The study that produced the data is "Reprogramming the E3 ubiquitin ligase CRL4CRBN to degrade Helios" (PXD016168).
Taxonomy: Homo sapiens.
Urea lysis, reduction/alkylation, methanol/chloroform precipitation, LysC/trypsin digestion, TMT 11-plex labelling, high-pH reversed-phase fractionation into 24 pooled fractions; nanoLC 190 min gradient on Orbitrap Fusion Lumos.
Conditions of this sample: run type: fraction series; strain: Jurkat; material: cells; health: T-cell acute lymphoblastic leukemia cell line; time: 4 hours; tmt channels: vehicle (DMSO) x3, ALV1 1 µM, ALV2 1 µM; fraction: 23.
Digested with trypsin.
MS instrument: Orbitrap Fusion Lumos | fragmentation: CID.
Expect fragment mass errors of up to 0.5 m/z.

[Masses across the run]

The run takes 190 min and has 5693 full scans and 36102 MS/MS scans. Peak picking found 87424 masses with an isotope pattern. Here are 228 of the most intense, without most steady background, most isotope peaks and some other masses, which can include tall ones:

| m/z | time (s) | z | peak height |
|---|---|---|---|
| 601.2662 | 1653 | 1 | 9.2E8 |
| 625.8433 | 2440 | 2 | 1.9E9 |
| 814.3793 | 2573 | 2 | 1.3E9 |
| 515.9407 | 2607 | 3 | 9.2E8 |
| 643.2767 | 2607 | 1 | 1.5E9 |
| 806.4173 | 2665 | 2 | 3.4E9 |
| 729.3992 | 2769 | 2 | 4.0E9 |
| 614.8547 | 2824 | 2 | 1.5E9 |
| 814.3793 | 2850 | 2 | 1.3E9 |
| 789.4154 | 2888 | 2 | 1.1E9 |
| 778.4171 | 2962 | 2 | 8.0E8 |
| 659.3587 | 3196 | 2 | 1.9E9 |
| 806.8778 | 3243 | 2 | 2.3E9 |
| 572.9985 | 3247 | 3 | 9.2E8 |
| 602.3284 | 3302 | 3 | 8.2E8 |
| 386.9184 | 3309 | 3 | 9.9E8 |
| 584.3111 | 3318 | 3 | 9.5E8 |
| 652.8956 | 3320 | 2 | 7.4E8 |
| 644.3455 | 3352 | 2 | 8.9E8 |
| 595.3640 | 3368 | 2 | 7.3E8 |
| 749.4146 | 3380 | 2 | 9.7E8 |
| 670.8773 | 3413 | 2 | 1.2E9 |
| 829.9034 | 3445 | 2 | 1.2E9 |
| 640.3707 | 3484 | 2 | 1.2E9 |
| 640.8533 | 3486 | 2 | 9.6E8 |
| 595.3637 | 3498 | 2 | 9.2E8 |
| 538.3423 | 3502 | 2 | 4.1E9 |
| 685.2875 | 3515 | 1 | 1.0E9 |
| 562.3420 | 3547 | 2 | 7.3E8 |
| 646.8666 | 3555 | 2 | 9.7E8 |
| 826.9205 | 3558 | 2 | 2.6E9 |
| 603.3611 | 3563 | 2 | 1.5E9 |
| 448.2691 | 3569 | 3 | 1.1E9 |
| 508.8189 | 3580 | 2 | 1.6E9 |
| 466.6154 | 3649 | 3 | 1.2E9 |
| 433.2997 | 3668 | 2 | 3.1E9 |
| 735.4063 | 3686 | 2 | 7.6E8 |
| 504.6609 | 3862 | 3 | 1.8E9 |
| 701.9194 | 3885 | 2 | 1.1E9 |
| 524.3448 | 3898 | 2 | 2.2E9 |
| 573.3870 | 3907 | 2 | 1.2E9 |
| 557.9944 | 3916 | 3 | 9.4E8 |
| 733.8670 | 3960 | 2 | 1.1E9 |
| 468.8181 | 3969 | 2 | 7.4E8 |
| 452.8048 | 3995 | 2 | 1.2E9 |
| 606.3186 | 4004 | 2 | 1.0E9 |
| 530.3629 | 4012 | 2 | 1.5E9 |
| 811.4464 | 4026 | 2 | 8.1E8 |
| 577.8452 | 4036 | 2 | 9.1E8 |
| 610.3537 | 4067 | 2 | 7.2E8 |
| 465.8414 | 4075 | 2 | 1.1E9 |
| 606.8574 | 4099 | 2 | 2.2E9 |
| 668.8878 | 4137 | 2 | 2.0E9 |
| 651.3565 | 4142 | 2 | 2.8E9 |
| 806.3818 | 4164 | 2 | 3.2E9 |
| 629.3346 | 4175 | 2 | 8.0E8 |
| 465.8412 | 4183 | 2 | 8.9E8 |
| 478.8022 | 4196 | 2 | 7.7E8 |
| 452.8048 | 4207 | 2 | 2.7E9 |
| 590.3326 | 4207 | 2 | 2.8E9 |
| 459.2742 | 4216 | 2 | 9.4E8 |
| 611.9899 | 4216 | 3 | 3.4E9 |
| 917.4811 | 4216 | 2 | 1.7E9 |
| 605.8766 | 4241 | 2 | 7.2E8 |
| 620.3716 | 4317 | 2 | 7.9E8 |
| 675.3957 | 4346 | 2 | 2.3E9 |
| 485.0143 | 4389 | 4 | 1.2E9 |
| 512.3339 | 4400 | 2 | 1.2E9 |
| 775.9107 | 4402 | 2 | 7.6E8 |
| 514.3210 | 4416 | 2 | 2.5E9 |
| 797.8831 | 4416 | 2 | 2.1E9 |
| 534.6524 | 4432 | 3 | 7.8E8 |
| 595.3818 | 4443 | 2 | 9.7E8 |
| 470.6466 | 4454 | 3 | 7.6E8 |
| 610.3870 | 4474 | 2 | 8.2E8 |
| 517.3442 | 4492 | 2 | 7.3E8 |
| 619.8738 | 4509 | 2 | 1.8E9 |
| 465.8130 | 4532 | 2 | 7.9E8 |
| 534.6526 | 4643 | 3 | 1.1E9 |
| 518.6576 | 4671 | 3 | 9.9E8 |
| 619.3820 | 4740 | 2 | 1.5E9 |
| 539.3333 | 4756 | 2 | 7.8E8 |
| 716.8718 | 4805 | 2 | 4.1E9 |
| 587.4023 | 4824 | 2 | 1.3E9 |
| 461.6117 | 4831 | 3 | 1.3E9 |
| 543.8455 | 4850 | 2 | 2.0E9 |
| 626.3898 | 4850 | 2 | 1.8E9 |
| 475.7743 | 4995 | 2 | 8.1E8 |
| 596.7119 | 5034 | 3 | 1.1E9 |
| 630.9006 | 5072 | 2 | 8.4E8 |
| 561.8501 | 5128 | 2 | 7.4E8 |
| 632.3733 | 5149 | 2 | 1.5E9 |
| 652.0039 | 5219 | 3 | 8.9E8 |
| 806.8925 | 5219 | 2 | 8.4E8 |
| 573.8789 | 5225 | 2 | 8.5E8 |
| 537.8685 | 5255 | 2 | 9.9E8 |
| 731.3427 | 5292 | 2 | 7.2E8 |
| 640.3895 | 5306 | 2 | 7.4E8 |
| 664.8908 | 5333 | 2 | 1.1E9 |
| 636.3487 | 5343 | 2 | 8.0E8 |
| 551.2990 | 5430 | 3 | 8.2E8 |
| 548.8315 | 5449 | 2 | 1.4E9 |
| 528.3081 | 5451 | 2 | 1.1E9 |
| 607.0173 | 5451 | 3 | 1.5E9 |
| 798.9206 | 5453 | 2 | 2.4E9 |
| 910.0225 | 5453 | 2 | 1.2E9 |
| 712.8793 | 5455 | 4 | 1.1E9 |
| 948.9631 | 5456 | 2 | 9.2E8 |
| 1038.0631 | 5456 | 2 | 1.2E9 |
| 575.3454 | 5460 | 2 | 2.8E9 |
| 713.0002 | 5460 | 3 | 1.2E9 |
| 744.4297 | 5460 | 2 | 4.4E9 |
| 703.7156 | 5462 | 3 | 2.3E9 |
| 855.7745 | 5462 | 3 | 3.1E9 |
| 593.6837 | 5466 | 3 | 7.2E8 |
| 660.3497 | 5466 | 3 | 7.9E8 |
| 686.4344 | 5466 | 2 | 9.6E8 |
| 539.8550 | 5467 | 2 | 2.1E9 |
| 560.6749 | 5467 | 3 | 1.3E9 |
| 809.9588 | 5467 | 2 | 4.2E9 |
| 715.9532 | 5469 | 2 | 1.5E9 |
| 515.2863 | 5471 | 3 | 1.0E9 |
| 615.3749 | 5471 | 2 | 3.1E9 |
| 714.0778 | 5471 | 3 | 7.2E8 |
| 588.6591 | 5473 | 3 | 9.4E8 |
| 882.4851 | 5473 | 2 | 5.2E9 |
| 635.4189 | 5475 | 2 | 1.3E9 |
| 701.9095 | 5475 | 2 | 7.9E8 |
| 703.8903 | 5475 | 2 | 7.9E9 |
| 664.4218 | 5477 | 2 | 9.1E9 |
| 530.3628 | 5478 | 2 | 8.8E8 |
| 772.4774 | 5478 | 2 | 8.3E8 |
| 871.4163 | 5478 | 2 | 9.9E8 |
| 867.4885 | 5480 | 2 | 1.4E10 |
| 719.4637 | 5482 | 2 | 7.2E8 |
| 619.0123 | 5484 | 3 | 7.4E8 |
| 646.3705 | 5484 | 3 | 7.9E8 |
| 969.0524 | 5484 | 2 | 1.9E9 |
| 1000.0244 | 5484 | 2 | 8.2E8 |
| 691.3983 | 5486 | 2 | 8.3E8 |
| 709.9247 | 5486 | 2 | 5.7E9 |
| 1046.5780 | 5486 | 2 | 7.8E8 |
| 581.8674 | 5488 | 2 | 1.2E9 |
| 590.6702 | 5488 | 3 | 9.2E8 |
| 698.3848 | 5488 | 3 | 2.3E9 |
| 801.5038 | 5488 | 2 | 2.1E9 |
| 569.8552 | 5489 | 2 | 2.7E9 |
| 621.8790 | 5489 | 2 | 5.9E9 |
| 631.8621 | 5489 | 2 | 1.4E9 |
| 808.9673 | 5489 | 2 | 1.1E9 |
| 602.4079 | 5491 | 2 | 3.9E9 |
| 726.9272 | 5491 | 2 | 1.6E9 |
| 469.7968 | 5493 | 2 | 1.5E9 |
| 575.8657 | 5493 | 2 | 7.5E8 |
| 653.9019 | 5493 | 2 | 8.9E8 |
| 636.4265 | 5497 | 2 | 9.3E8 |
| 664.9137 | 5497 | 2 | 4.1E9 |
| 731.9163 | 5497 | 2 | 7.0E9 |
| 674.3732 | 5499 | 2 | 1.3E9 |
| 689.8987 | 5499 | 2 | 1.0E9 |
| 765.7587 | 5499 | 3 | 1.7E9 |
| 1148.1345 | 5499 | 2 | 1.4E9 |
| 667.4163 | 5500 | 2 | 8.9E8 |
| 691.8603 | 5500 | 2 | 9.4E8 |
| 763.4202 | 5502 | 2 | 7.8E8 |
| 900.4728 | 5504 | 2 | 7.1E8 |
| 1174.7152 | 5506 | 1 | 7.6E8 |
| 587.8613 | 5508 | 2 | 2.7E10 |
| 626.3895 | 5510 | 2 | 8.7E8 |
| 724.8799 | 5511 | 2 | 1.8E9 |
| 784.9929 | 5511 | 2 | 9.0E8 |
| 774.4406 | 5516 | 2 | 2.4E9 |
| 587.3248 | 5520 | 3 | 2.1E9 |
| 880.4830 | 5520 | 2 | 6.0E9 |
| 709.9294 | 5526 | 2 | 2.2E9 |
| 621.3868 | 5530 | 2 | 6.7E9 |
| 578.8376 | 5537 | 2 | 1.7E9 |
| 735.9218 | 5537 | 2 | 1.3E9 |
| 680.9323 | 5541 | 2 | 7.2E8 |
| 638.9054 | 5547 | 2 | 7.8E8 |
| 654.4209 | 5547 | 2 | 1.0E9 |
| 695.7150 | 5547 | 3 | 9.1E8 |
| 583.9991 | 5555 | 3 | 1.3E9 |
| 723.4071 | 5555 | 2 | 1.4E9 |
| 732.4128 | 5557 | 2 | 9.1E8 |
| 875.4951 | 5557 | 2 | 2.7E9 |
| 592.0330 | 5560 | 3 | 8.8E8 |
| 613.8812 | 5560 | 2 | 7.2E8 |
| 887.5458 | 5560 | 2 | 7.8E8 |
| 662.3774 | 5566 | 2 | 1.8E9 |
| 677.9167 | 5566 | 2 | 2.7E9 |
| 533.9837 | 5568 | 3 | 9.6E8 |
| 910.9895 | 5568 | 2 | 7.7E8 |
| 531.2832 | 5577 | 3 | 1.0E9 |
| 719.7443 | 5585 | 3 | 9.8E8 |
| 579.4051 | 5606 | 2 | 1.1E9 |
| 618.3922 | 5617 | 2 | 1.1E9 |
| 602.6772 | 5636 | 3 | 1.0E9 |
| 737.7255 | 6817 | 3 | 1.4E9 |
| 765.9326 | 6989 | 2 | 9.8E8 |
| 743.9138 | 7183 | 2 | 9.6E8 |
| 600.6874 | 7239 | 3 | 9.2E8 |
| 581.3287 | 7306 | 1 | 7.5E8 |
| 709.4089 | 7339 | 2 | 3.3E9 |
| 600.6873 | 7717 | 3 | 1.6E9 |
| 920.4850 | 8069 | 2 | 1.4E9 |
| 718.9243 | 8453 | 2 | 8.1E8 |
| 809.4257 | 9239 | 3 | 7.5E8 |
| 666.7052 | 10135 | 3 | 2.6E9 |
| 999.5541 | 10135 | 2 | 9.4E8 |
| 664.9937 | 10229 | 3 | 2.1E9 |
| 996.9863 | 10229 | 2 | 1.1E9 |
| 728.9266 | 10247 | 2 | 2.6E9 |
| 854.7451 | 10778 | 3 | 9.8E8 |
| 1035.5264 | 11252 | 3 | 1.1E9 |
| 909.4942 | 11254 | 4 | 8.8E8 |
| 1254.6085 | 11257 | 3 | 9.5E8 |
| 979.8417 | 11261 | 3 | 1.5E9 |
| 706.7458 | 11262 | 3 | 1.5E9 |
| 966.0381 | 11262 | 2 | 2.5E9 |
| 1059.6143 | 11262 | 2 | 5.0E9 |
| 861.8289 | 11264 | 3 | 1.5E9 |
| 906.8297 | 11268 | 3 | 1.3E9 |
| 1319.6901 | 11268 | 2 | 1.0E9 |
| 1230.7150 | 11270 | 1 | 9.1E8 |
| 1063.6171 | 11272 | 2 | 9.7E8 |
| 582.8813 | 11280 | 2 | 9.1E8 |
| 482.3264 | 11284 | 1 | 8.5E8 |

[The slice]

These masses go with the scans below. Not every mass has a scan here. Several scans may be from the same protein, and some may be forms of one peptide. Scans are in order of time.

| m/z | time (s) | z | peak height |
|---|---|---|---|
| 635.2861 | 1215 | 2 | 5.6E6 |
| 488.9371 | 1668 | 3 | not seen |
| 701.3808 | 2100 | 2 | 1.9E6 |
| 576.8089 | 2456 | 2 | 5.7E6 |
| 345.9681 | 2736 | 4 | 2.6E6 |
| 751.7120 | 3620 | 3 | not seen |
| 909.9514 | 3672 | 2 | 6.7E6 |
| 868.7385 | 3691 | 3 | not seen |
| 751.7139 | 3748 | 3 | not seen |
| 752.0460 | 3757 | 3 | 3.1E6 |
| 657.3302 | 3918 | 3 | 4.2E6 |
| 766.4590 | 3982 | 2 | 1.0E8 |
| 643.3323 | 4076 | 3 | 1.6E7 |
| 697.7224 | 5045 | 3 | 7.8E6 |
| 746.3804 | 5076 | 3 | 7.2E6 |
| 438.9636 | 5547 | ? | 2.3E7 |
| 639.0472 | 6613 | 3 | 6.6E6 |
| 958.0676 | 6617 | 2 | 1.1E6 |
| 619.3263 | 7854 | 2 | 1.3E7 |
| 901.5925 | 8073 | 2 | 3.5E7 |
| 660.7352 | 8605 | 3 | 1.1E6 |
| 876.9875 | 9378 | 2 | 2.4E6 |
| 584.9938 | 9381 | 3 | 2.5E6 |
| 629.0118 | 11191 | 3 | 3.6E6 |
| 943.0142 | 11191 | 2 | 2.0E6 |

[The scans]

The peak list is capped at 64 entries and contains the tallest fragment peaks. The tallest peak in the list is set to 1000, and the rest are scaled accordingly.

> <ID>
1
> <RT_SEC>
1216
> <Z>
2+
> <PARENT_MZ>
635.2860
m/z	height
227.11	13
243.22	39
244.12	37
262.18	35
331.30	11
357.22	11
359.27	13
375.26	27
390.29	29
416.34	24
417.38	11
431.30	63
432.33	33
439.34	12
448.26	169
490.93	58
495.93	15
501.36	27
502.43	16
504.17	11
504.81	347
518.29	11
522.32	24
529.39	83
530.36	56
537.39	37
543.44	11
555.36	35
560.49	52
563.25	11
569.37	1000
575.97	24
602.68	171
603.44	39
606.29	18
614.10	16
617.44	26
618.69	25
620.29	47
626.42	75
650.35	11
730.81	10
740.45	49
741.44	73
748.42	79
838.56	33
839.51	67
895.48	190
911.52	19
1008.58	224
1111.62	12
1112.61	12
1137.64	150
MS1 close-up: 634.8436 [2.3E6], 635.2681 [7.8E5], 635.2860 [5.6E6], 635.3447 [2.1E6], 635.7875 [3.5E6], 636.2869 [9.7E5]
Labelled peaks:
mz,ion
262.18,y2
375.26,y3
522.32,y4
620.29,b3
626.42,precursor-18(2+)
748.42,b4
895.48,b5
1008.58,b6
1137.64,b7
First choice: (tmt)-TC(cam)EQM(ox)LEN 99%
Source protein: Mediator of RNA polymerase II transcription subunit 11 (MED11, Q9P086)

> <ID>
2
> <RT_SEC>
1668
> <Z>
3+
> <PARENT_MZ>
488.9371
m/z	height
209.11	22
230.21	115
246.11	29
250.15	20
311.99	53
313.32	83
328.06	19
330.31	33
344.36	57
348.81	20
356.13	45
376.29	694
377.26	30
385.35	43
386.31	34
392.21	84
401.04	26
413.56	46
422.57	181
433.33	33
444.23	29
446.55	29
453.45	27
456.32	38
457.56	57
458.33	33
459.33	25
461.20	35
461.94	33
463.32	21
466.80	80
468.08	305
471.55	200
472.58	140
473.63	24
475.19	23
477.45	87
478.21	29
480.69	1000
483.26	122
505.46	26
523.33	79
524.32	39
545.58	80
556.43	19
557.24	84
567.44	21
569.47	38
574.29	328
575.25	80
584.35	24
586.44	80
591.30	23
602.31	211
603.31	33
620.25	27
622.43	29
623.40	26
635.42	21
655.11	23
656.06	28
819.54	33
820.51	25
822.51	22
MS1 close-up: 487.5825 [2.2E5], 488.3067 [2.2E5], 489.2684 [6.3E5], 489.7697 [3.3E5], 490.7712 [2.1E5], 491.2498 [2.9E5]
Labelled peaks:
mz,ion
376.29,y1
377.26,y1+i
385.35,y4(2+)
422.57,b5(2+)
471.55,b6(2+)
483.26,precursor-18(3+)
523.33,y2
545.58,b7(2+)
567.44,b3
622.43,y3
First choice: (tmt)-HLSEM(ox)VM(ox)K(tmt) 95%
Source protein: Centrosomal protein of 63 kDa (CEP63, Q96MT8)

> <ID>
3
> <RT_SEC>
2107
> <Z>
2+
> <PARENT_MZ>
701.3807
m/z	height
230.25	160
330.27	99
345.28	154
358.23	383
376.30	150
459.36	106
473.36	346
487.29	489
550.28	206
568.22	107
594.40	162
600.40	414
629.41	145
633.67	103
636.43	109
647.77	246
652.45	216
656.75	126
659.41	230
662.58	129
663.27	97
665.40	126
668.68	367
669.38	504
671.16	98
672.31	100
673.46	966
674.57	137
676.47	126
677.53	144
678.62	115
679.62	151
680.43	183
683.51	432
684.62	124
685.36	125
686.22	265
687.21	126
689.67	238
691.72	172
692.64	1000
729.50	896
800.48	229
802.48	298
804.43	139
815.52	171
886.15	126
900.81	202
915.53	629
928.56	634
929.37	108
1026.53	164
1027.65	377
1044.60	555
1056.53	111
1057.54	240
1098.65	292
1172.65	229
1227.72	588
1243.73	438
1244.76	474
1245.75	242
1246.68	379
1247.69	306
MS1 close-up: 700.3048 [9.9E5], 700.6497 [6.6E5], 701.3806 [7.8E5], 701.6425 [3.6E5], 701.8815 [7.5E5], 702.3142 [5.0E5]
Labelled peaks:
mz,ion
330.27,a1
358.23,b1
459.36,a2
487.29,b2
600.40,b3
673.46,y6
674.57,y6+i
692.64,precursor-18(2+)
729.50,b4
800.48,b5
802.48,y7
915.53,y8
928.56,b6
929.37,b6+i
1027.65,b7
1044.60,y9
1098.65,b8
1227.72,b9
First choice: (tmt)-QELEAQVAER 99%
Source protein: Trichoplein keratin filament-binding protein (TCHP, Q9BT92)

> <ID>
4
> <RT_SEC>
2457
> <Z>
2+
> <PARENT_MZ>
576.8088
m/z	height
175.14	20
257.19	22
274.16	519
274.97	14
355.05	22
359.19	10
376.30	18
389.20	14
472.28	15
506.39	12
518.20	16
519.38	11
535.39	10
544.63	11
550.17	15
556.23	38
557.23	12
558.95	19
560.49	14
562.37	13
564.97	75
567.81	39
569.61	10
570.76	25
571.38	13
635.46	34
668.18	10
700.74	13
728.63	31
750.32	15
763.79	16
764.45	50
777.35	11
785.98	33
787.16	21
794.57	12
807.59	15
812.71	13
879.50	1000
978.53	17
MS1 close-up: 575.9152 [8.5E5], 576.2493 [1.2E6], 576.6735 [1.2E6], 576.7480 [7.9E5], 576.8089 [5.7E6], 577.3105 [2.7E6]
Labelled peaks:
mz,ion
257.19,y2-17
274.16,y2
567.81,precursor-18(2+)
635.46,b3
764.45,b4
879.50,b5
First choice: (tmt)-ELYEDVR 99%
Source protein: E3 ubiquitin-protein ligase MYCBP2 (MYCBP2, O75592)

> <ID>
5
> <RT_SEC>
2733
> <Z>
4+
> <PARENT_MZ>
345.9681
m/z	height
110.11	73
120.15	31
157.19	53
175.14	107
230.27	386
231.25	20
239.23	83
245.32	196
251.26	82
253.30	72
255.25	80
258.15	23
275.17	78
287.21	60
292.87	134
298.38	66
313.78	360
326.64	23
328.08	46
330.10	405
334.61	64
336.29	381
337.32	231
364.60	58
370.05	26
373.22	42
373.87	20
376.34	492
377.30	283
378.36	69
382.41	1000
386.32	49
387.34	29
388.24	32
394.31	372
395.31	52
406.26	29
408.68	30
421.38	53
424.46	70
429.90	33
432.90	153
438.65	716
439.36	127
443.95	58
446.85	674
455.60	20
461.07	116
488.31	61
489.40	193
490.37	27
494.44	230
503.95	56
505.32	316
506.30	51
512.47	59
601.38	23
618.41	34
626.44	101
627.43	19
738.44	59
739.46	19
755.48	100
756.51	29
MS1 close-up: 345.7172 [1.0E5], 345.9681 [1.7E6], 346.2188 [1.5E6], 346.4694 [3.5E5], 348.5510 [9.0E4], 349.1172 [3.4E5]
Labelled peaks:
mz,ion
110.11,imm(H)
120.15,imm(F)
245.32,y2(2+)
313.78,y3(2+)
376.34,y1
382.41,y4(2+)
438.65,y5(2+)
446.85,b5(2+)
488.31,b2-17
489.40,y2
490.37,y2+i
494.44,b6-18(2+) or y6-17(2+)
505.32,b2
506.30,b2+i
601.38,b3-17
618.41,b3
626.44,y3
627.43,y3+i
755.48,b4
756.51,b4+i
First choice: (tmt)-FQLHHLK(tmt) 99%
Source protein: Transcription termination factor 2 (TTF2, Q9UNY4)

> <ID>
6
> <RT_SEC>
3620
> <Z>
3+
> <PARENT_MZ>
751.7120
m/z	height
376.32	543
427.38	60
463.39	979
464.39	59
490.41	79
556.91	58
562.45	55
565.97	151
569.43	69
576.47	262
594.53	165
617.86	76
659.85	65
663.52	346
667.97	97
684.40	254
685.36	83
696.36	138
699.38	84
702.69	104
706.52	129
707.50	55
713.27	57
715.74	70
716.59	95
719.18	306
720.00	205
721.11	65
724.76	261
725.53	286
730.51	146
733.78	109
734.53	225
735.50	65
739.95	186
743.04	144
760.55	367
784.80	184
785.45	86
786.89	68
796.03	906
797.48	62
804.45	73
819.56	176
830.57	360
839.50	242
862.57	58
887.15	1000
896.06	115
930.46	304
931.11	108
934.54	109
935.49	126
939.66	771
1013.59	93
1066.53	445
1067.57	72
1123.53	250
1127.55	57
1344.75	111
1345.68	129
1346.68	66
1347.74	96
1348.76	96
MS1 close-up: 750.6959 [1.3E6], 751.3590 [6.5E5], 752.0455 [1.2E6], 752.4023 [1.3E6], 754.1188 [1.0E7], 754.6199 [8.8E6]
Labelled peaks:
mz,ion
376.32,y1
463.39,y2
464.39,y2+i
556.91,y11-18(2+)
565.97,y11(2+)
576.47,y3
594.53,y12(2+)
659.85,y13(2+)
663.52,y4
667.97,b12(2+)
696.36,b13(2+)
725.53,y14(2+)
734.53,y5
735.50,y5+i
760.55,b15(2+)
786.89,b16-18(2+)
796.03,b16(2+)
804.45,b6
830.57,b17-18(2+)
839.50,b17(2+)
862.57,y7
887.15,b18-18(2+)
896.06,b18(2+)
930.46,b19-18(2+)
935.49,b7
939.66,b19(2+)
1066.53,b8
1067.57,b8+i
1123.53,b9
First choice: (tmt)-QQGGGM(ox)MMGPGGGGAASLSK(tmt) 90%; else (tmt)-QQGGGMM(ox)MGPGGGGAASLSK(tmt) 5%
Source protein: AT-rich interactive domain-containing protein 1B (ARID1B, Q8NFD5)

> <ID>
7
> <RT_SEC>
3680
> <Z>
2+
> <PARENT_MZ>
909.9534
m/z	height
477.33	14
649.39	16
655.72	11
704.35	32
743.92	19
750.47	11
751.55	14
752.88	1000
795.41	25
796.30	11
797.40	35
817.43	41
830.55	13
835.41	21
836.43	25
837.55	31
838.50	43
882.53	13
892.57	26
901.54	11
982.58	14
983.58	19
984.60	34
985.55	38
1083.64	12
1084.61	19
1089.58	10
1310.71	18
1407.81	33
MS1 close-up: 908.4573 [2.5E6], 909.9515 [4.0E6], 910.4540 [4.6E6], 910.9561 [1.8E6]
Labelled peaks:
mz,ion
477.33,y2
649.39,y4
750.47,y5
752.88,y12(2+)
817.43,b8-18
835.41,b8
837.55,y6
984.60,y7
First choice: GEEPPPEVFSTGDTK(tmt) 99%
Source protein: AT-rich interactive domain-containing protein 1B (ARID1B, Q8NFD5)

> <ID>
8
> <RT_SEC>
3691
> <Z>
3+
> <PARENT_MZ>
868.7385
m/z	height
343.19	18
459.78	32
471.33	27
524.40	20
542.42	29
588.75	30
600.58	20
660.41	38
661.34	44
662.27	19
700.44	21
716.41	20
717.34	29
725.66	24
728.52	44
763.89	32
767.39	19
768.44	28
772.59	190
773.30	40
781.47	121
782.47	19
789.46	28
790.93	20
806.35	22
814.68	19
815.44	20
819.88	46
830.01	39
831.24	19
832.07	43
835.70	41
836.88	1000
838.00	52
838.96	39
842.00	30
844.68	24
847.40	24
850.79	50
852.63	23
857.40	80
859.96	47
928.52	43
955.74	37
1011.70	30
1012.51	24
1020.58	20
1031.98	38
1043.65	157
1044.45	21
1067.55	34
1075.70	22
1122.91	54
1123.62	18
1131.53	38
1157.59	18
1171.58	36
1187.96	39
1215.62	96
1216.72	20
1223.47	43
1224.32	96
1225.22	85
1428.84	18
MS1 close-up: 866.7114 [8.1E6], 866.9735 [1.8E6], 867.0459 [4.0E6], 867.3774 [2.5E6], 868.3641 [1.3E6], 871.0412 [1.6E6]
Labelled peaks:
mz,ion
459.78,y7(2+)
471.33,b2
542.42,b3
588.75,y9(2+)
660.41,y5
717.34,y11(2+)
728.52,b4
772.59,y12-18(2+)
781.47,y12(2+)
789.46,y6
857.40,b5
928.52,b6
1031.98,y16(2+)
1043.65,b7
1044.45,b7+i
1067.55,y17(2+)
1131.53,y18(2+)
1171.58,b8
1215.62,b18(2+)
1428.84,b10
First choice: (tmt)-LQAWEADQQEEEEEEEARR 99%
Source protein: Trichoplein keratin filament-binding protein (TCHP, Q9BT92)

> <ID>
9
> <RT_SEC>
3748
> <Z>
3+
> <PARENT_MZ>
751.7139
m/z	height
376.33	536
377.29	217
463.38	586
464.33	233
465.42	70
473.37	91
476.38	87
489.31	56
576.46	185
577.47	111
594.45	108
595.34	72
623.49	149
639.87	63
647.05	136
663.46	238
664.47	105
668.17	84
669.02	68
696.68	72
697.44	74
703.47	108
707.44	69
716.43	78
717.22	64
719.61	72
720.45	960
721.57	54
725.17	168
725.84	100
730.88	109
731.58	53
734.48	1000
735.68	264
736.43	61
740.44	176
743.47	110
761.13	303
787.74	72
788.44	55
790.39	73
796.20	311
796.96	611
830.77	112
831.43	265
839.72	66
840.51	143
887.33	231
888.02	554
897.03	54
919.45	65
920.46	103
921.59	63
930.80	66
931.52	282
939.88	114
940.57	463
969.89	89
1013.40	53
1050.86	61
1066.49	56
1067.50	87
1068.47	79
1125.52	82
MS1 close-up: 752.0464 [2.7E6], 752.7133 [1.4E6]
Labelled peaks:
mz,ion
376.33,y1
463.38,y2
464.33,y2+i
576.46,y3
594.45,y12(2+)
663.46,y4
664.47,y4+i
668.17,b12(2+)
725.17,b14(2+) or y14-17(2+)
734.48,y5
788.44,b6
796.20,b16(2+)
919.45,y8
1066.49,b8
First choice: (tmt)-QQGGGMM(ox)MGPGGGGAASLSK(tmt) 40%; else (tmt)-QQGGGMMM(ox)GPGGGGAASLSK(tmt) 35%; else (tmt)-QQGGGM(ox)MMGPGGGGAASLSK(tmt) 15%
Source protein: AT-rich interactive domain-containing protein 1B (ARID1B, Q8NFD5)

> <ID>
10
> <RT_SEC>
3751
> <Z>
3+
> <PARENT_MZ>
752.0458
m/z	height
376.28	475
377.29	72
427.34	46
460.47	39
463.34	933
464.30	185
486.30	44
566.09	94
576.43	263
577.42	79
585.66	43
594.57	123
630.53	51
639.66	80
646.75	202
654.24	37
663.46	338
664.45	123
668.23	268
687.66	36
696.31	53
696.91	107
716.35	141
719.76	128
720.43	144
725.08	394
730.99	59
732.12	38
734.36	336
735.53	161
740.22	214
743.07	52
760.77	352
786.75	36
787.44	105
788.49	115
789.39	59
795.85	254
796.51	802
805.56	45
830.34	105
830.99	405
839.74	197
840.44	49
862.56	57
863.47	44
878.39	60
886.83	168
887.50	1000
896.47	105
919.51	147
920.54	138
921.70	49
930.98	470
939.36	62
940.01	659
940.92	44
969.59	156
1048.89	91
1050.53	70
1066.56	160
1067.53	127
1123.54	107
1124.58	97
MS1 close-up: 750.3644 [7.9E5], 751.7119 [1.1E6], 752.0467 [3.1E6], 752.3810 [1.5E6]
Labelled peaks:
mz,ion
376.28,y1
377.29,y1+i
460.47,y8(2+)
463.34,y2
464.30,y2+i
486.30,b2
566.09,y11(2+)
576.43,y3
577.42,y3+i
594.57,y12(2+)
663.46,y4
664.45,y4+i
668.23,b12(2+)
696.31,b13(2+)
725.08,b14(2+)
734.36,y5
735.53,y5+i
760.77,b15(2+)
788.49,b6 or y6-17
795.85,b16(2+)
805.56,y6
839.74,b17(2+)
862.56,y7
919.51,y8
1066.56,b8
1067.53,b8+i
1123.54,b9
First choice: (tmt)-QQGGGMM(ox)MGPGGGGAASLSK(tmt) at M+1 50%; else (tmt)-QQGGGMMM(ox)GPGGGGAASLSK(tmt) at M+1 25%; else (tmt)-QQGGGM(ox)MMGPGGGGAASLSK(tmt) at M+1 15%
Source protein: AT-rich interactive domain-containing protein 1B (ARID1B, Q8NFD5)

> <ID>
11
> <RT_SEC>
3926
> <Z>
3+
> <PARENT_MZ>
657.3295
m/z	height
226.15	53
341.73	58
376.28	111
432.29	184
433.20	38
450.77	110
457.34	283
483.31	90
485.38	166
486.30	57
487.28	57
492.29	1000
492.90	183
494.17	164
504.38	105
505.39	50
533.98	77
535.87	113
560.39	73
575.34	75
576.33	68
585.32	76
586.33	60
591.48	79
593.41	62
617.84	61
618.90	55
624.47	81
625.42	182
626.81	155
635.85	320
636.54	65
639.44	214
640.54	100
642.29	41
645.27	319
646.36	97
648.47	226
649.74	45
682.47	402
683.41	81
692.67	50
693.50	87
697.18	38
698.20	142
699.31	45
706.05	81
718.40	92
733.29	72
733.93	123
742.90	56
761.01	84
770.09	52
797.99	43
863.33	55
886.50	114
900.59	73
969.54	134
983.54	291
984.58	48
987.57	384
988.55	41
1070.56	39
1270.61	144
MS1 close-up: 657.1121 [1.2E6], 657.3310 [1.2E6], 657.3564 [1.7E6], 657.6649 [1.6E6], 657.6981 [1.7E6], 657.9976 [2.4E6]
Labelled peaks:
mz,ion
432.29,y3
433.20,y3+i
450.77,b5(2+)
457.34,b2
483.31,y9-18(2+)
492.29,y9(2+)
533.98,b7-18(2+)
535.87,y10(2+)
560.39,y4
591.48,b8(2+)
617.84,b9-18(2+)
626.81,b9(2+)
635.85,y11-18(2+)
645.27,y11(2+)
682.47,b4
683.41,b4+i
706.05,b11(2+)
718.40,y6
761.01,b12-18(2+)
770.09,b12(2+)
886.50,y8
900.59,b5
969.54,b6-18
983.54,y9
984.58,y9+i
987.57,b6
988.55,b6+i
1070.56,y10
1270.61,y11-18
First choice: (tmt)-VQPQW(diox)SPPAGTQPC(cam)R 90%
Source protein: Cysteine--tRNA ligase, cytoplasmic (CARS1, P49589)

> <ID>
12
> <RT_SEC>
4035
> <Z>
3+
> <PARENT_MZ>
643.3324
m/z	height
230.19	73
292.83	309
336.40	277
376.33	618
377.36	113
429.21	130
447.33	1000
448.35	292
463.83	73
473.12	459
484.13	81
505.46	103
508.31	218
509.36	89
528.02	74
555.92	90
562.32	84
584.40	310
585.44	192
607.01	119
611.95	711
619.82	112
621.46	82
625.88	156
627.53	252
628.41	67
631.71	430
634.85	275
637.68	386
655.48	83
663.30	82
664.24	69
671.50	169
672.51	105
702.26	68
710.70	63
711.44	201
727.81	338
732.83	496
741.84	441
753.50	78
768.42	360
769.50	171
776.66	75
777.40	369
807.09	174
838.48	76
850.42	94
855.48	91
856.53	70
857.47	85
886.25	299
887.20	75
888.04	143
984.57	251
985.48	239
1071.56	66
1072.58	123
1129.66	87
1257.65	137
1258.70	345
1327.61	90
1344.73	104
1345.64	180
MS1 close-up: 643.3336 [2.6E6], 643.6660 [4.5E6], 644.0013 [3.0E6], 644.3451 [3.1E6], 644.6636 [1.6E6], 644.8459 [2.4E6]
Labelled peaks:
mz,ion
292.83,y3(2+)
336.40,y4(2+)
376.33,y1
377.36,y1+i
429.21,y6(2+)
447.33,y2
448.35,y2+i
463.83,y7-18(2+)
473.12,y7(2+)
508.31,b2
509.36,b2+i
555.92,b8-18(2+)
584.40,y3
655.48,b3
671.50,y4
710.70,y11(2+)
741.84,b11(2+)
768.42,b4 or y12(2+)
838.48,b5-17
855.48,b5
857.47,y6
984.57,b6
1071.56,b7
1257.65,b9
1344.73,b10
First choice: (tmt)-YDFLSESGESHAK(tmt) 99%
Source protein: Double-stranded RNA-specific editase 1 (ADARB1, P78563)

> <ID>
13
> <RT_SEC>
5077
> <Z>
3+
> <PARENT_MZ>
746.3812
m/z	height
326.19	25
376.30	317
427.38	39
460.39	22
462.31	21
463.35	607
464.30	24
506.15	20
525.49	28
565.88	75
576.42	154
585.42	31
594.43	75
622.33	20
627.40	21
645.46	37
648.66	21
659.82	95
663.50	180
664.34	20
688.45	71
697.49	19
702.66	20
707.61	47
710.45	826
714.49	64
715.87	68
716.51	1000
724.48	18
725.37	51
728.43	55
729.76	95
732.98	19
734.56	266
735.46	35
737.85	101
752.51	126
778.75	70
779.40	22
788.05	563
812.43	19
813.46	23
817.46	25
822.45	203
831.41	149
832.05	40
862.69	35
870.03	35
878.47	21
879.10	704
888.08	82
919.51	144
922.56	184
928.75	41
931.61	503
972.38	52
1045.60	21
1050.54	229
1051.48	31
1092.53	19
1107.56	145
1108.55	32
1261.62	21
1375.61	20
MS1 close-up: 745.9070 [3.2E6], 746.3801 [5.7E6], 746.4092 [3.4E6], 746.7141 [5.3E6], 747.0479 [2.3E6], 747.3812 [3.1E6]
Against scan 6, this peptide measures about 15.99 Da lighter. The peaks in common include that scan's y1, y2, y3, y4, y5, y7, y11(2+) and y14(2+). Shifted by that mass, divided by the ion's charge: that scan's b8 to 1050.54, b9 to 1107.56, b13(2+) to 688.45, b15(2+) to 752.51, b16(2+) to 788.05.
Labelled peaks:
mz,ion
376.30,y1
463.35,y2
464.30,y2+i
565.88,y11(2+)
576.42,y3
585.42,y12-18(2+)
622.33,b11-18(2+)
645.46,y4-18
659.82,b12(2+) or y13(2+)
663.50,y4
664.34,y4+i
688.45,b13(2+)
725.37,y14(2+)
734.56,y5
735.46,y5+i
752.51,b15(2+)
788.05,b16(2+)
822.45,b17-18(2+)
831.41,b17(2+)
862.69,y7
879.10,b18-18(2+)
888.08,b18(2+)
919.51,b7 or y8
922.56,b19-18(2+)
931.61,b19(2+)
1050.54,b8
1051.48,b8+i
1107.56,b9
1108.55,b9+i
1261.62,b11
1375.61,b13
First choice: (tmt)-QQGGGMMMGPGGGGAASLSK(tmt) 99%
Source protein: AT-rich interactive domain-containing protein 1B (ARID1B, Q8NFD5)

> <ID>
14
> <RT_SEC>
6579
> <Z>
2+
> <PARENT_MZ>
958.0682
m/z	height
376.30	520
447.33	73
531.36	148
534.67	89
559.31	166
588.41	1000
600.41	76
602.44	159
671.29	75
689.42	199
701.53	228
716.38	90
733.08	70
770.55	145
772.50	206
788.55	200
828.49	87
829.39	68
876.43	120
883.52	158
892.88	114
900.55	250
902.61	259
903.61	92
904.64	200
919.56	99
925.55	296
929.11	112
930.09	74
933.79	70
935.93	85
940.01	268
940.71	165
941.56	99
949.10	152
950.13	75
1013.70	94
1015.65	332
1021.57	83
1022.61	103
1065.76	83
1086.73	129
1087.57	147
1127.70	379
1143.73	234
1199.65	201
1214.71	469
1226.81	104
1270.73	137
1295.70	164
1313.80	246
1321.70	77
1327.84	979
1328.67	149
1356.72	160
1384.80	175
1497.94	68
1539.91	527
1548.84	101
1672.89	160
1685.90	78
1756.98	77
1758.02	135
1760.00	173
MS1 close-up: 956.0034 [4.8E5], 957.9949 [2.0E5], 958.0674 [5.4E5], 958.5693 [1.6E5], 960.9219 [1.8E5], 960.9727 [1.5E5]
Labelled peaks:
mz,ion
376.30,y1
531.36,b3
588.41,y3
602.44,b4
671.29,b5-18
689.42,b5
701.53,y4
770.55,b6-18
772.50,y5
788.55,b6
883.52,y6-17
900.55,y6
902.61,b7
903.61,b7+i
949.10,precursor-18(2+)
1013.70,y7
1015.65,b8
1127.70,y8
1143.73,b9
1214.71,b10
1226.81,y9
1295.70,y10-18
1313.80,y10
1327.84,b11
1328.67,b11+i
1384.80,y11
1497.94,y12
1539.91,b13
First choice: (tmt)-STLASVNIQALPDK(tmt) 99%
Source protein: Transcription termination factor 2 (TTF2, Q9UNY4)

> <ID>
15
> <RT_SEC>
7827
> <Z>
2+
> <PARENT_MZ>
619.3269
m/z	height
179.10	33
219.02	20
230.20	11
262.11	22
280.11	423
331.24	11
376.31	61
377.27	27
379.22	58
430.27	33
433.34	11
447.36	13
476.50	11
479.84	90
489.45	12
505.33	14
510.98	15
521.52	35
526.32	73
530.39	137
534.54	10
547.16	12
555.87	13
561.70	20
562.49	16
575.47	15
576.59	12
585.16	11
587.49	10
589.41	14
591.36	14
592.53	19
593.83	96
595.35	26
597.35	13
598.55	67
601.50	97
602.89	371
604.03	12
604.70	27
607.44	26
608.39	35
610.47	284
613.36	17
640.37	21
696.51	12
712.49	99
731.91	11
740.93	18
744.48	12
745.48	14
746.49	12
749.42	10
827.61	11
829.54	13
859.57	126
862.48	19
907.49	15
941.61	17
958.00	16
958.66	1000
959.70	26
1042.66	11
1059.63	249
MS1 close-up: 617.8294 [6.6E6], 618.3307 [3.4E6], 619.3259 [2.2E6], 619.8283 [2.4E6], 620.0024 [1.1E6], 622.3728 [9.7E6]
Labelled peaks:
mz,ion
179.10,y1
262.11,y2-18
280.11,y2
379.22,y3
526.32,y4
598.55,b4
610.47,precursor-18(2+)
640.37,y5
712.49,b5
859.57,b6
958.66,b7
959.70,b7+i
1059.63,b8
First choice: (tmt)-TGPLNFVTC(cam) 99%
Source protein: Ester hydrolase C11orf54 (C11orf54, Q9H0W9)

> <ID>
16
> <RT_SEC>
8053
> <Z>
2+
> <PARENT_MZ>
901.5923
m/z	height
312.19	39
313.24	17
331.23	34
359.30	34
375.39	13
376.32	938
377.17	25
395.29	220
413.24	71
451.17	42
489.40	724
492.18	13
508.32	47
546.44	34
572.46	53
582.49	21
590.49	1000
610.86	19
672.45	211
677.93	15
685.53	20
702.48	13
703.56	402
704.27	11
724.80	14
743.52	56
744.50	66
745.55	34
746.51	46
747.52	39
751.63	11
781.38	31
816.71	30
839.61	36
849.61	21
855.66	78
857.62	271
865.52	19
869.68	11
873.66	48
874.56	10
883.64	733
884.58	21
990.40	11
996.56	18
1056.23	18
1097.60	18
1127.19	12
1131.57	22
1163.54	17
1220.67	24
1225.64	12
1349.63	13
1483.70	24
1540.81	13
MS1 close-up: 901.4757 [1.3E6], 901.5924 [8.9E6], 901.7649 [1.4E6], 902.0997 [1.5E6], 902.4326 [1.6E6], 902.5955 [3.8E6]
Labelled peaks: no ion series assigned
First choice: unidentified

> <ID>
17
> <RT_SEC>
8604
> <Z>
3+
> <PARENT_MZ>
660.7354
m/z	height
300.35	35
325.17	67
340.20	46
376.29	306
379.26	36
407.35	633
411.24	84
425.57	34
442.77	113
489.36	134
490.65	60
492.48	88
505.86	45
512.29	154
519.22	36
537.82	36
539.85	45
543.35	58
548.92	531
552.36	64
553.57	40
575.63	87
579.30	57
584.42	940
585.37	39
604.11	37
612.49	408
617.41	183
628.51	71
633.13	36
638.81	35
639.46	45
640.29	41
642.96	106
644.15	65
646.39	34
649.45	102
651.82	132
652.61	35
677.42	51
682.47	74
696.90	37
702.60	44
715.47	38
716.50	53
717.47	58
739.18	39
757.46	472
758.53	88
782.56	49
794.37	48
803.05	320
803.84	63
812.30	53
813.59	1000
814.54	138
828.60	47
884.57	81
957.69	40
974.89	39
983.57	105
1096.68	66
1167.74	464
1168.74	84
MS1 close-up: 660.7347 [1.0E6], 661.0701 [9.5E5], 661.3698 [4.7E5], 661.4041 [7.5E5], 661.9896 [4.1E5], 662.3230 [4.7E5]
Labelled peaks:
mz,ion
340.20,b2-18
376.29,y1
407.35,y5(2+)
442.77,y6(2+)
489.36,y2
492.48,b8(2+)
539.85,b9-18(2+)
543.35,b4
548.92,b9(2+)
575.63,b10-18(2+)
584.42,b10(2+)
612.49,y9(2+)
617.41,y3
639.46,b5-17
682.47,b12(2+)
716.50,y4
757.46,b6
758.53,b6+i
803.05,b14(2+)
813.59,y5
814.54,y5+i
884.57,y6
983.57,b8
1096.68,b9
1167.74,b10
1168.74,b10+i
First choice: (tmt)-AGNALTPELAPVQIK(tmt) 99%
Source protein: TCF3 fusion partner (TFPT, P0C1Z6)

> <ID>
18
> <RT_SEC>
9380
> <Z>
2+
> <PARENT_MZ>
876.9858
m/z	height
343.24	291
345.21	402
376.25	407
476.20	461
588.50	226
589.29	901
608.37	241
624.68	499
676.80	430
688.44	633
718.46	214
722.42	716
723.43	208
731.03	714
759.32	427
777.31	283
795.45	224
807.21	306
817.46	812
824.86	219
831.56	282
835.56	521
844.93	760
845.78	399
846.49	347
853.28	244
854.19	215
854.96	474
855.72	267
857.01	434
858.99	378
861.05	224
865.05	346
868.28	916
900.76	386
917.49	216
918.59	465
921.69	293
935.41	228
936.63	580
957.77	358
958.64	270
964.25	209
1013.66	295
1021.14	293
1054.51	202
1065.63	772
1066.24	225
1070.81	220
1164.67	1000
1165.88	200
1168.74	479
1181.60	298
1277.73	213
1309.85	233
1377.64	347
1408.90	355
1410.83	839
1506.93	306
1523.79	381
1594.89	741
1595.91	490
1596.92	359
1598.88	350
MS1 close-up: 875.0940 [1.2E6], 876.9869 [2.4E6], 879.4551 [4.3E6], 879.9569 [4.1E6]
Labelled peaks:
mz,ion
345.21,b1
376.25,y1
476.20,b2
589.29,b3
608.37,y3
688.44,b4
722.42,y4
723.43,y4+i
817.46,b5
835.56,y5
868.28,precursor-18(2+)
918.59,b6
936.63,y6
1013.66,b7-18
1065.63,y7
1164.67,y8
1277.73,y9
1377.64,b10
1408.90,y10
First choice: (tmt)-DMIVETLNTMK(tmt) 99%
Source protein: Dual serine/threonine and tyrosine protein kinase (DSTYK, Q6XUX3)

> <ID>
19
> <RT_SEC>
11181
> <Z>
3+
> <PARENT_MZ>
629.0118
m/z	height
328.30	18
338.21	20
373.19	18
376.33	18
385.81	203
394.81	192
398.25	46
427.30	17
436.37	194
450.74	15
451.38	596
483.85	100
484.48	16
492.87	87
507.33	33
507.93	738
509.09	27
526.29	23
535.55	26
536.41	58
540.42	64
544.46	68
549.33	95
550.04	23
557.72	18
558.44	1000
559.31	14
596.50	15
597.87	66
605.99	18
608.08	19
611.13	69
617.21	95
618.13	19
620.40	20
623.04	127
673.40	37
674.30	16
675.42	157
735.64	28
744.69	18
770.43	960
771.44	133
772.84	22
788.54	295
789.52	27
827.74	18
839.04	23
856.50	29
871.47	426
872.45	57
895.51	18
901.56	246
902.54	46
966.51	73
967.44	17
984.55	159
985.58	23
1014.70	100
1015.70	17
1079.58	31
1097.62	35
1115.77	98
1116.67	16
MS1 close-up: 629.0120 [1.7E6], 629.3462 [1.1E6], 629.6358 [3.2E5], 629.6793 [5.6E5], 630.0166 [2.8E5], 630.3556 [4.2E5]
Labelled peaks:
mz,ion
385.81,y7(2+)
394.81,b5(2+)
398.25,y4
436.37,y8(2+)
451.38,b6(2+)
483.85,y9-18(2+)
492.87,y9(2+)
507.93,b7(2+)
526.29,y5
540.42,y10-18(2+)
544.46,b3
549.33,y10(2+)
558.44,b8(2+)
623.04,precursor-18(3+)
673.40,y6
674.30,y6+i
675.42,b4
770.43,y7
771.44,y7+i
788.54,b5
789.52,b5+i
856.50,b14-18(2+)
871.47,y8
872.45,y8+i
901.56,b6
902.54,b6+i
966.51,y9-18
967.44,y9-18+i
984.55,y9
985.58,y9+i
1014.70,b7
1015.70,b7+i
1097.62,y10
1115.77,b8
1116.67,b8+i
First choice: (tmt)-VSQMLILTPFQGQGH 99%
Source protein: Histone acetyltransferase type B catalytic subunit (HAT1, O14929)

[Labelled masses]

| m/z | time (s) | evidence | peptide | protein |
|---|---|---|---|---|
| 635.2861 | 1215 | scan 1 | (tmt)-TC(cam)EQM(ox)LEN | MED11 |
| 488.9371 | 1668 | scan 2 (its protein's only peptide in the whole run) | (tmt)-HLSEM(ox)VM(ox)K(tmt) | CEP63 (rests on one peptide) |
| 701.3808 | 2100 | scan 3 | (tmt)-QELEAQVAER | TCHP |
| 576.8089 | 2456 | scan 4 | (tmt)-ELYEDVR | MYCBP2 |
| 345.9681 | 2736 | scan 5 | (tmt)-FQLHHLK(tmt) | TTF2 |
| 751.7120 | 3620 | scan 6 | (tmt)-QQGGGM(ox)MMGPGGGGAASLSK(tmt) (site uncertain) | ARID1B |
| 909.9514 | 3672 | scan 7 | GEEPPPEVFSTGDTK(tmt) | ARID1B |
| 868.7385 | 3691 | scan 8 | (tmt)-LQAWEADQQEEEEEEEARR | TCHP |
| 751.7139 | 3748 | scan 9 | (tmt)-QQGGGMM(ox)MGPGGGGAASLSK(tmt) (site uncertain) | ARID1B |
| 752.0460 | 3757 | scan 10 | (tmt)-QQGGGMM(ox)MGPGGGGAASLSK(tmt) at M+1 (site uncertain) | ARID1B |
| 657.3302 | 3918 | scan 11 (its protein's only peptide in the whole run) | (tmt)-VQPQW(diox)SPPAGTQPC(cam)R | CARS1 (rests on one peptide) |
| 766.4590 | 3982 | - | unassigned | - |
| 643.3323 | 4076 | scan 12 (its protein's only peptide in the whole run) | (tmt)-YDFLSESGESHAK(tmt) | ADARB1 (rests on one peptide) |
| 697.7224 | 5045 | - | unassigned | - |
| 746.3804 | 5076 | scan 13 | (tmt)-QQGGGMMMGPGGGGAASLSK(tmt) | ARID1B |
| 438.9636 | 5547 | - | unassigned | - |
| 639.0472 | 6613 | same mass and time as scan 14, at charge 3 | (tmt)-STLASVNIQALPDK(tmt) | TTF2 |
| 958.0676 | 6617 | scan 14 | (tmt)-STLASVNIQALPDK(tmt) | TTF2 |
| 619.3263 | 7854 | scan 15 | (tmt)-TGPLNFVTC(cam) | C11orf54 |
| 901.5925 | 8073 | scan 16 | unassigned | - |
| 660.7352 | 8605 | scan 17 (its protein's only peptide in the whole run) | (tmt)-AGNALTPELAPVQIK(tmt) | TFPT (rests on one peptide) |
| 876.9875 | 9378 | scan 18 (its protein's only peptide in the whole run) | (tmt)-DMIVETLNTMK(tmt) | DSTYK (rests on one peptide) |
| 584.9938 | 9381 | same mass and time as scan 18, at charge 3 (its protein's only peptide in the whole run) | (tmt)-DMIVETLNTMK(tmt) | DSTYK (rests on one peptide) |
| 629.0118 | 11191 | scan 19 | (tmt)-VSQMLILTPFQGQGH | HAT1 |
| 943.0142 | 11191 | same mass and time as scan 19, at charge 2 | (tmt)-VSQMLILTPFQGQGH | HAT1 |

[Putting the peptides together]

- Scans 3 and 8: 2 peptides of Trichoplein keratin filament-binding protein (TCHP, Q9BT92). These scans cover residues 435-444 and 446-464 of its 498 residues.
- Scans 5 and 14: 2 peptides of Transcription termination factor 2 (TTF2, Q9UNY4). These scans cover residues 426-439 and 840-846 of its 1162 residues.
- Scans 6, 7, 9, 10 and 13: 2 peptides of AT-rich interactive domain-containing protein 1B (ARID1B, Q8NFD5). These scans cover residues 456-475 and 1229-1243 of its 2319 residues.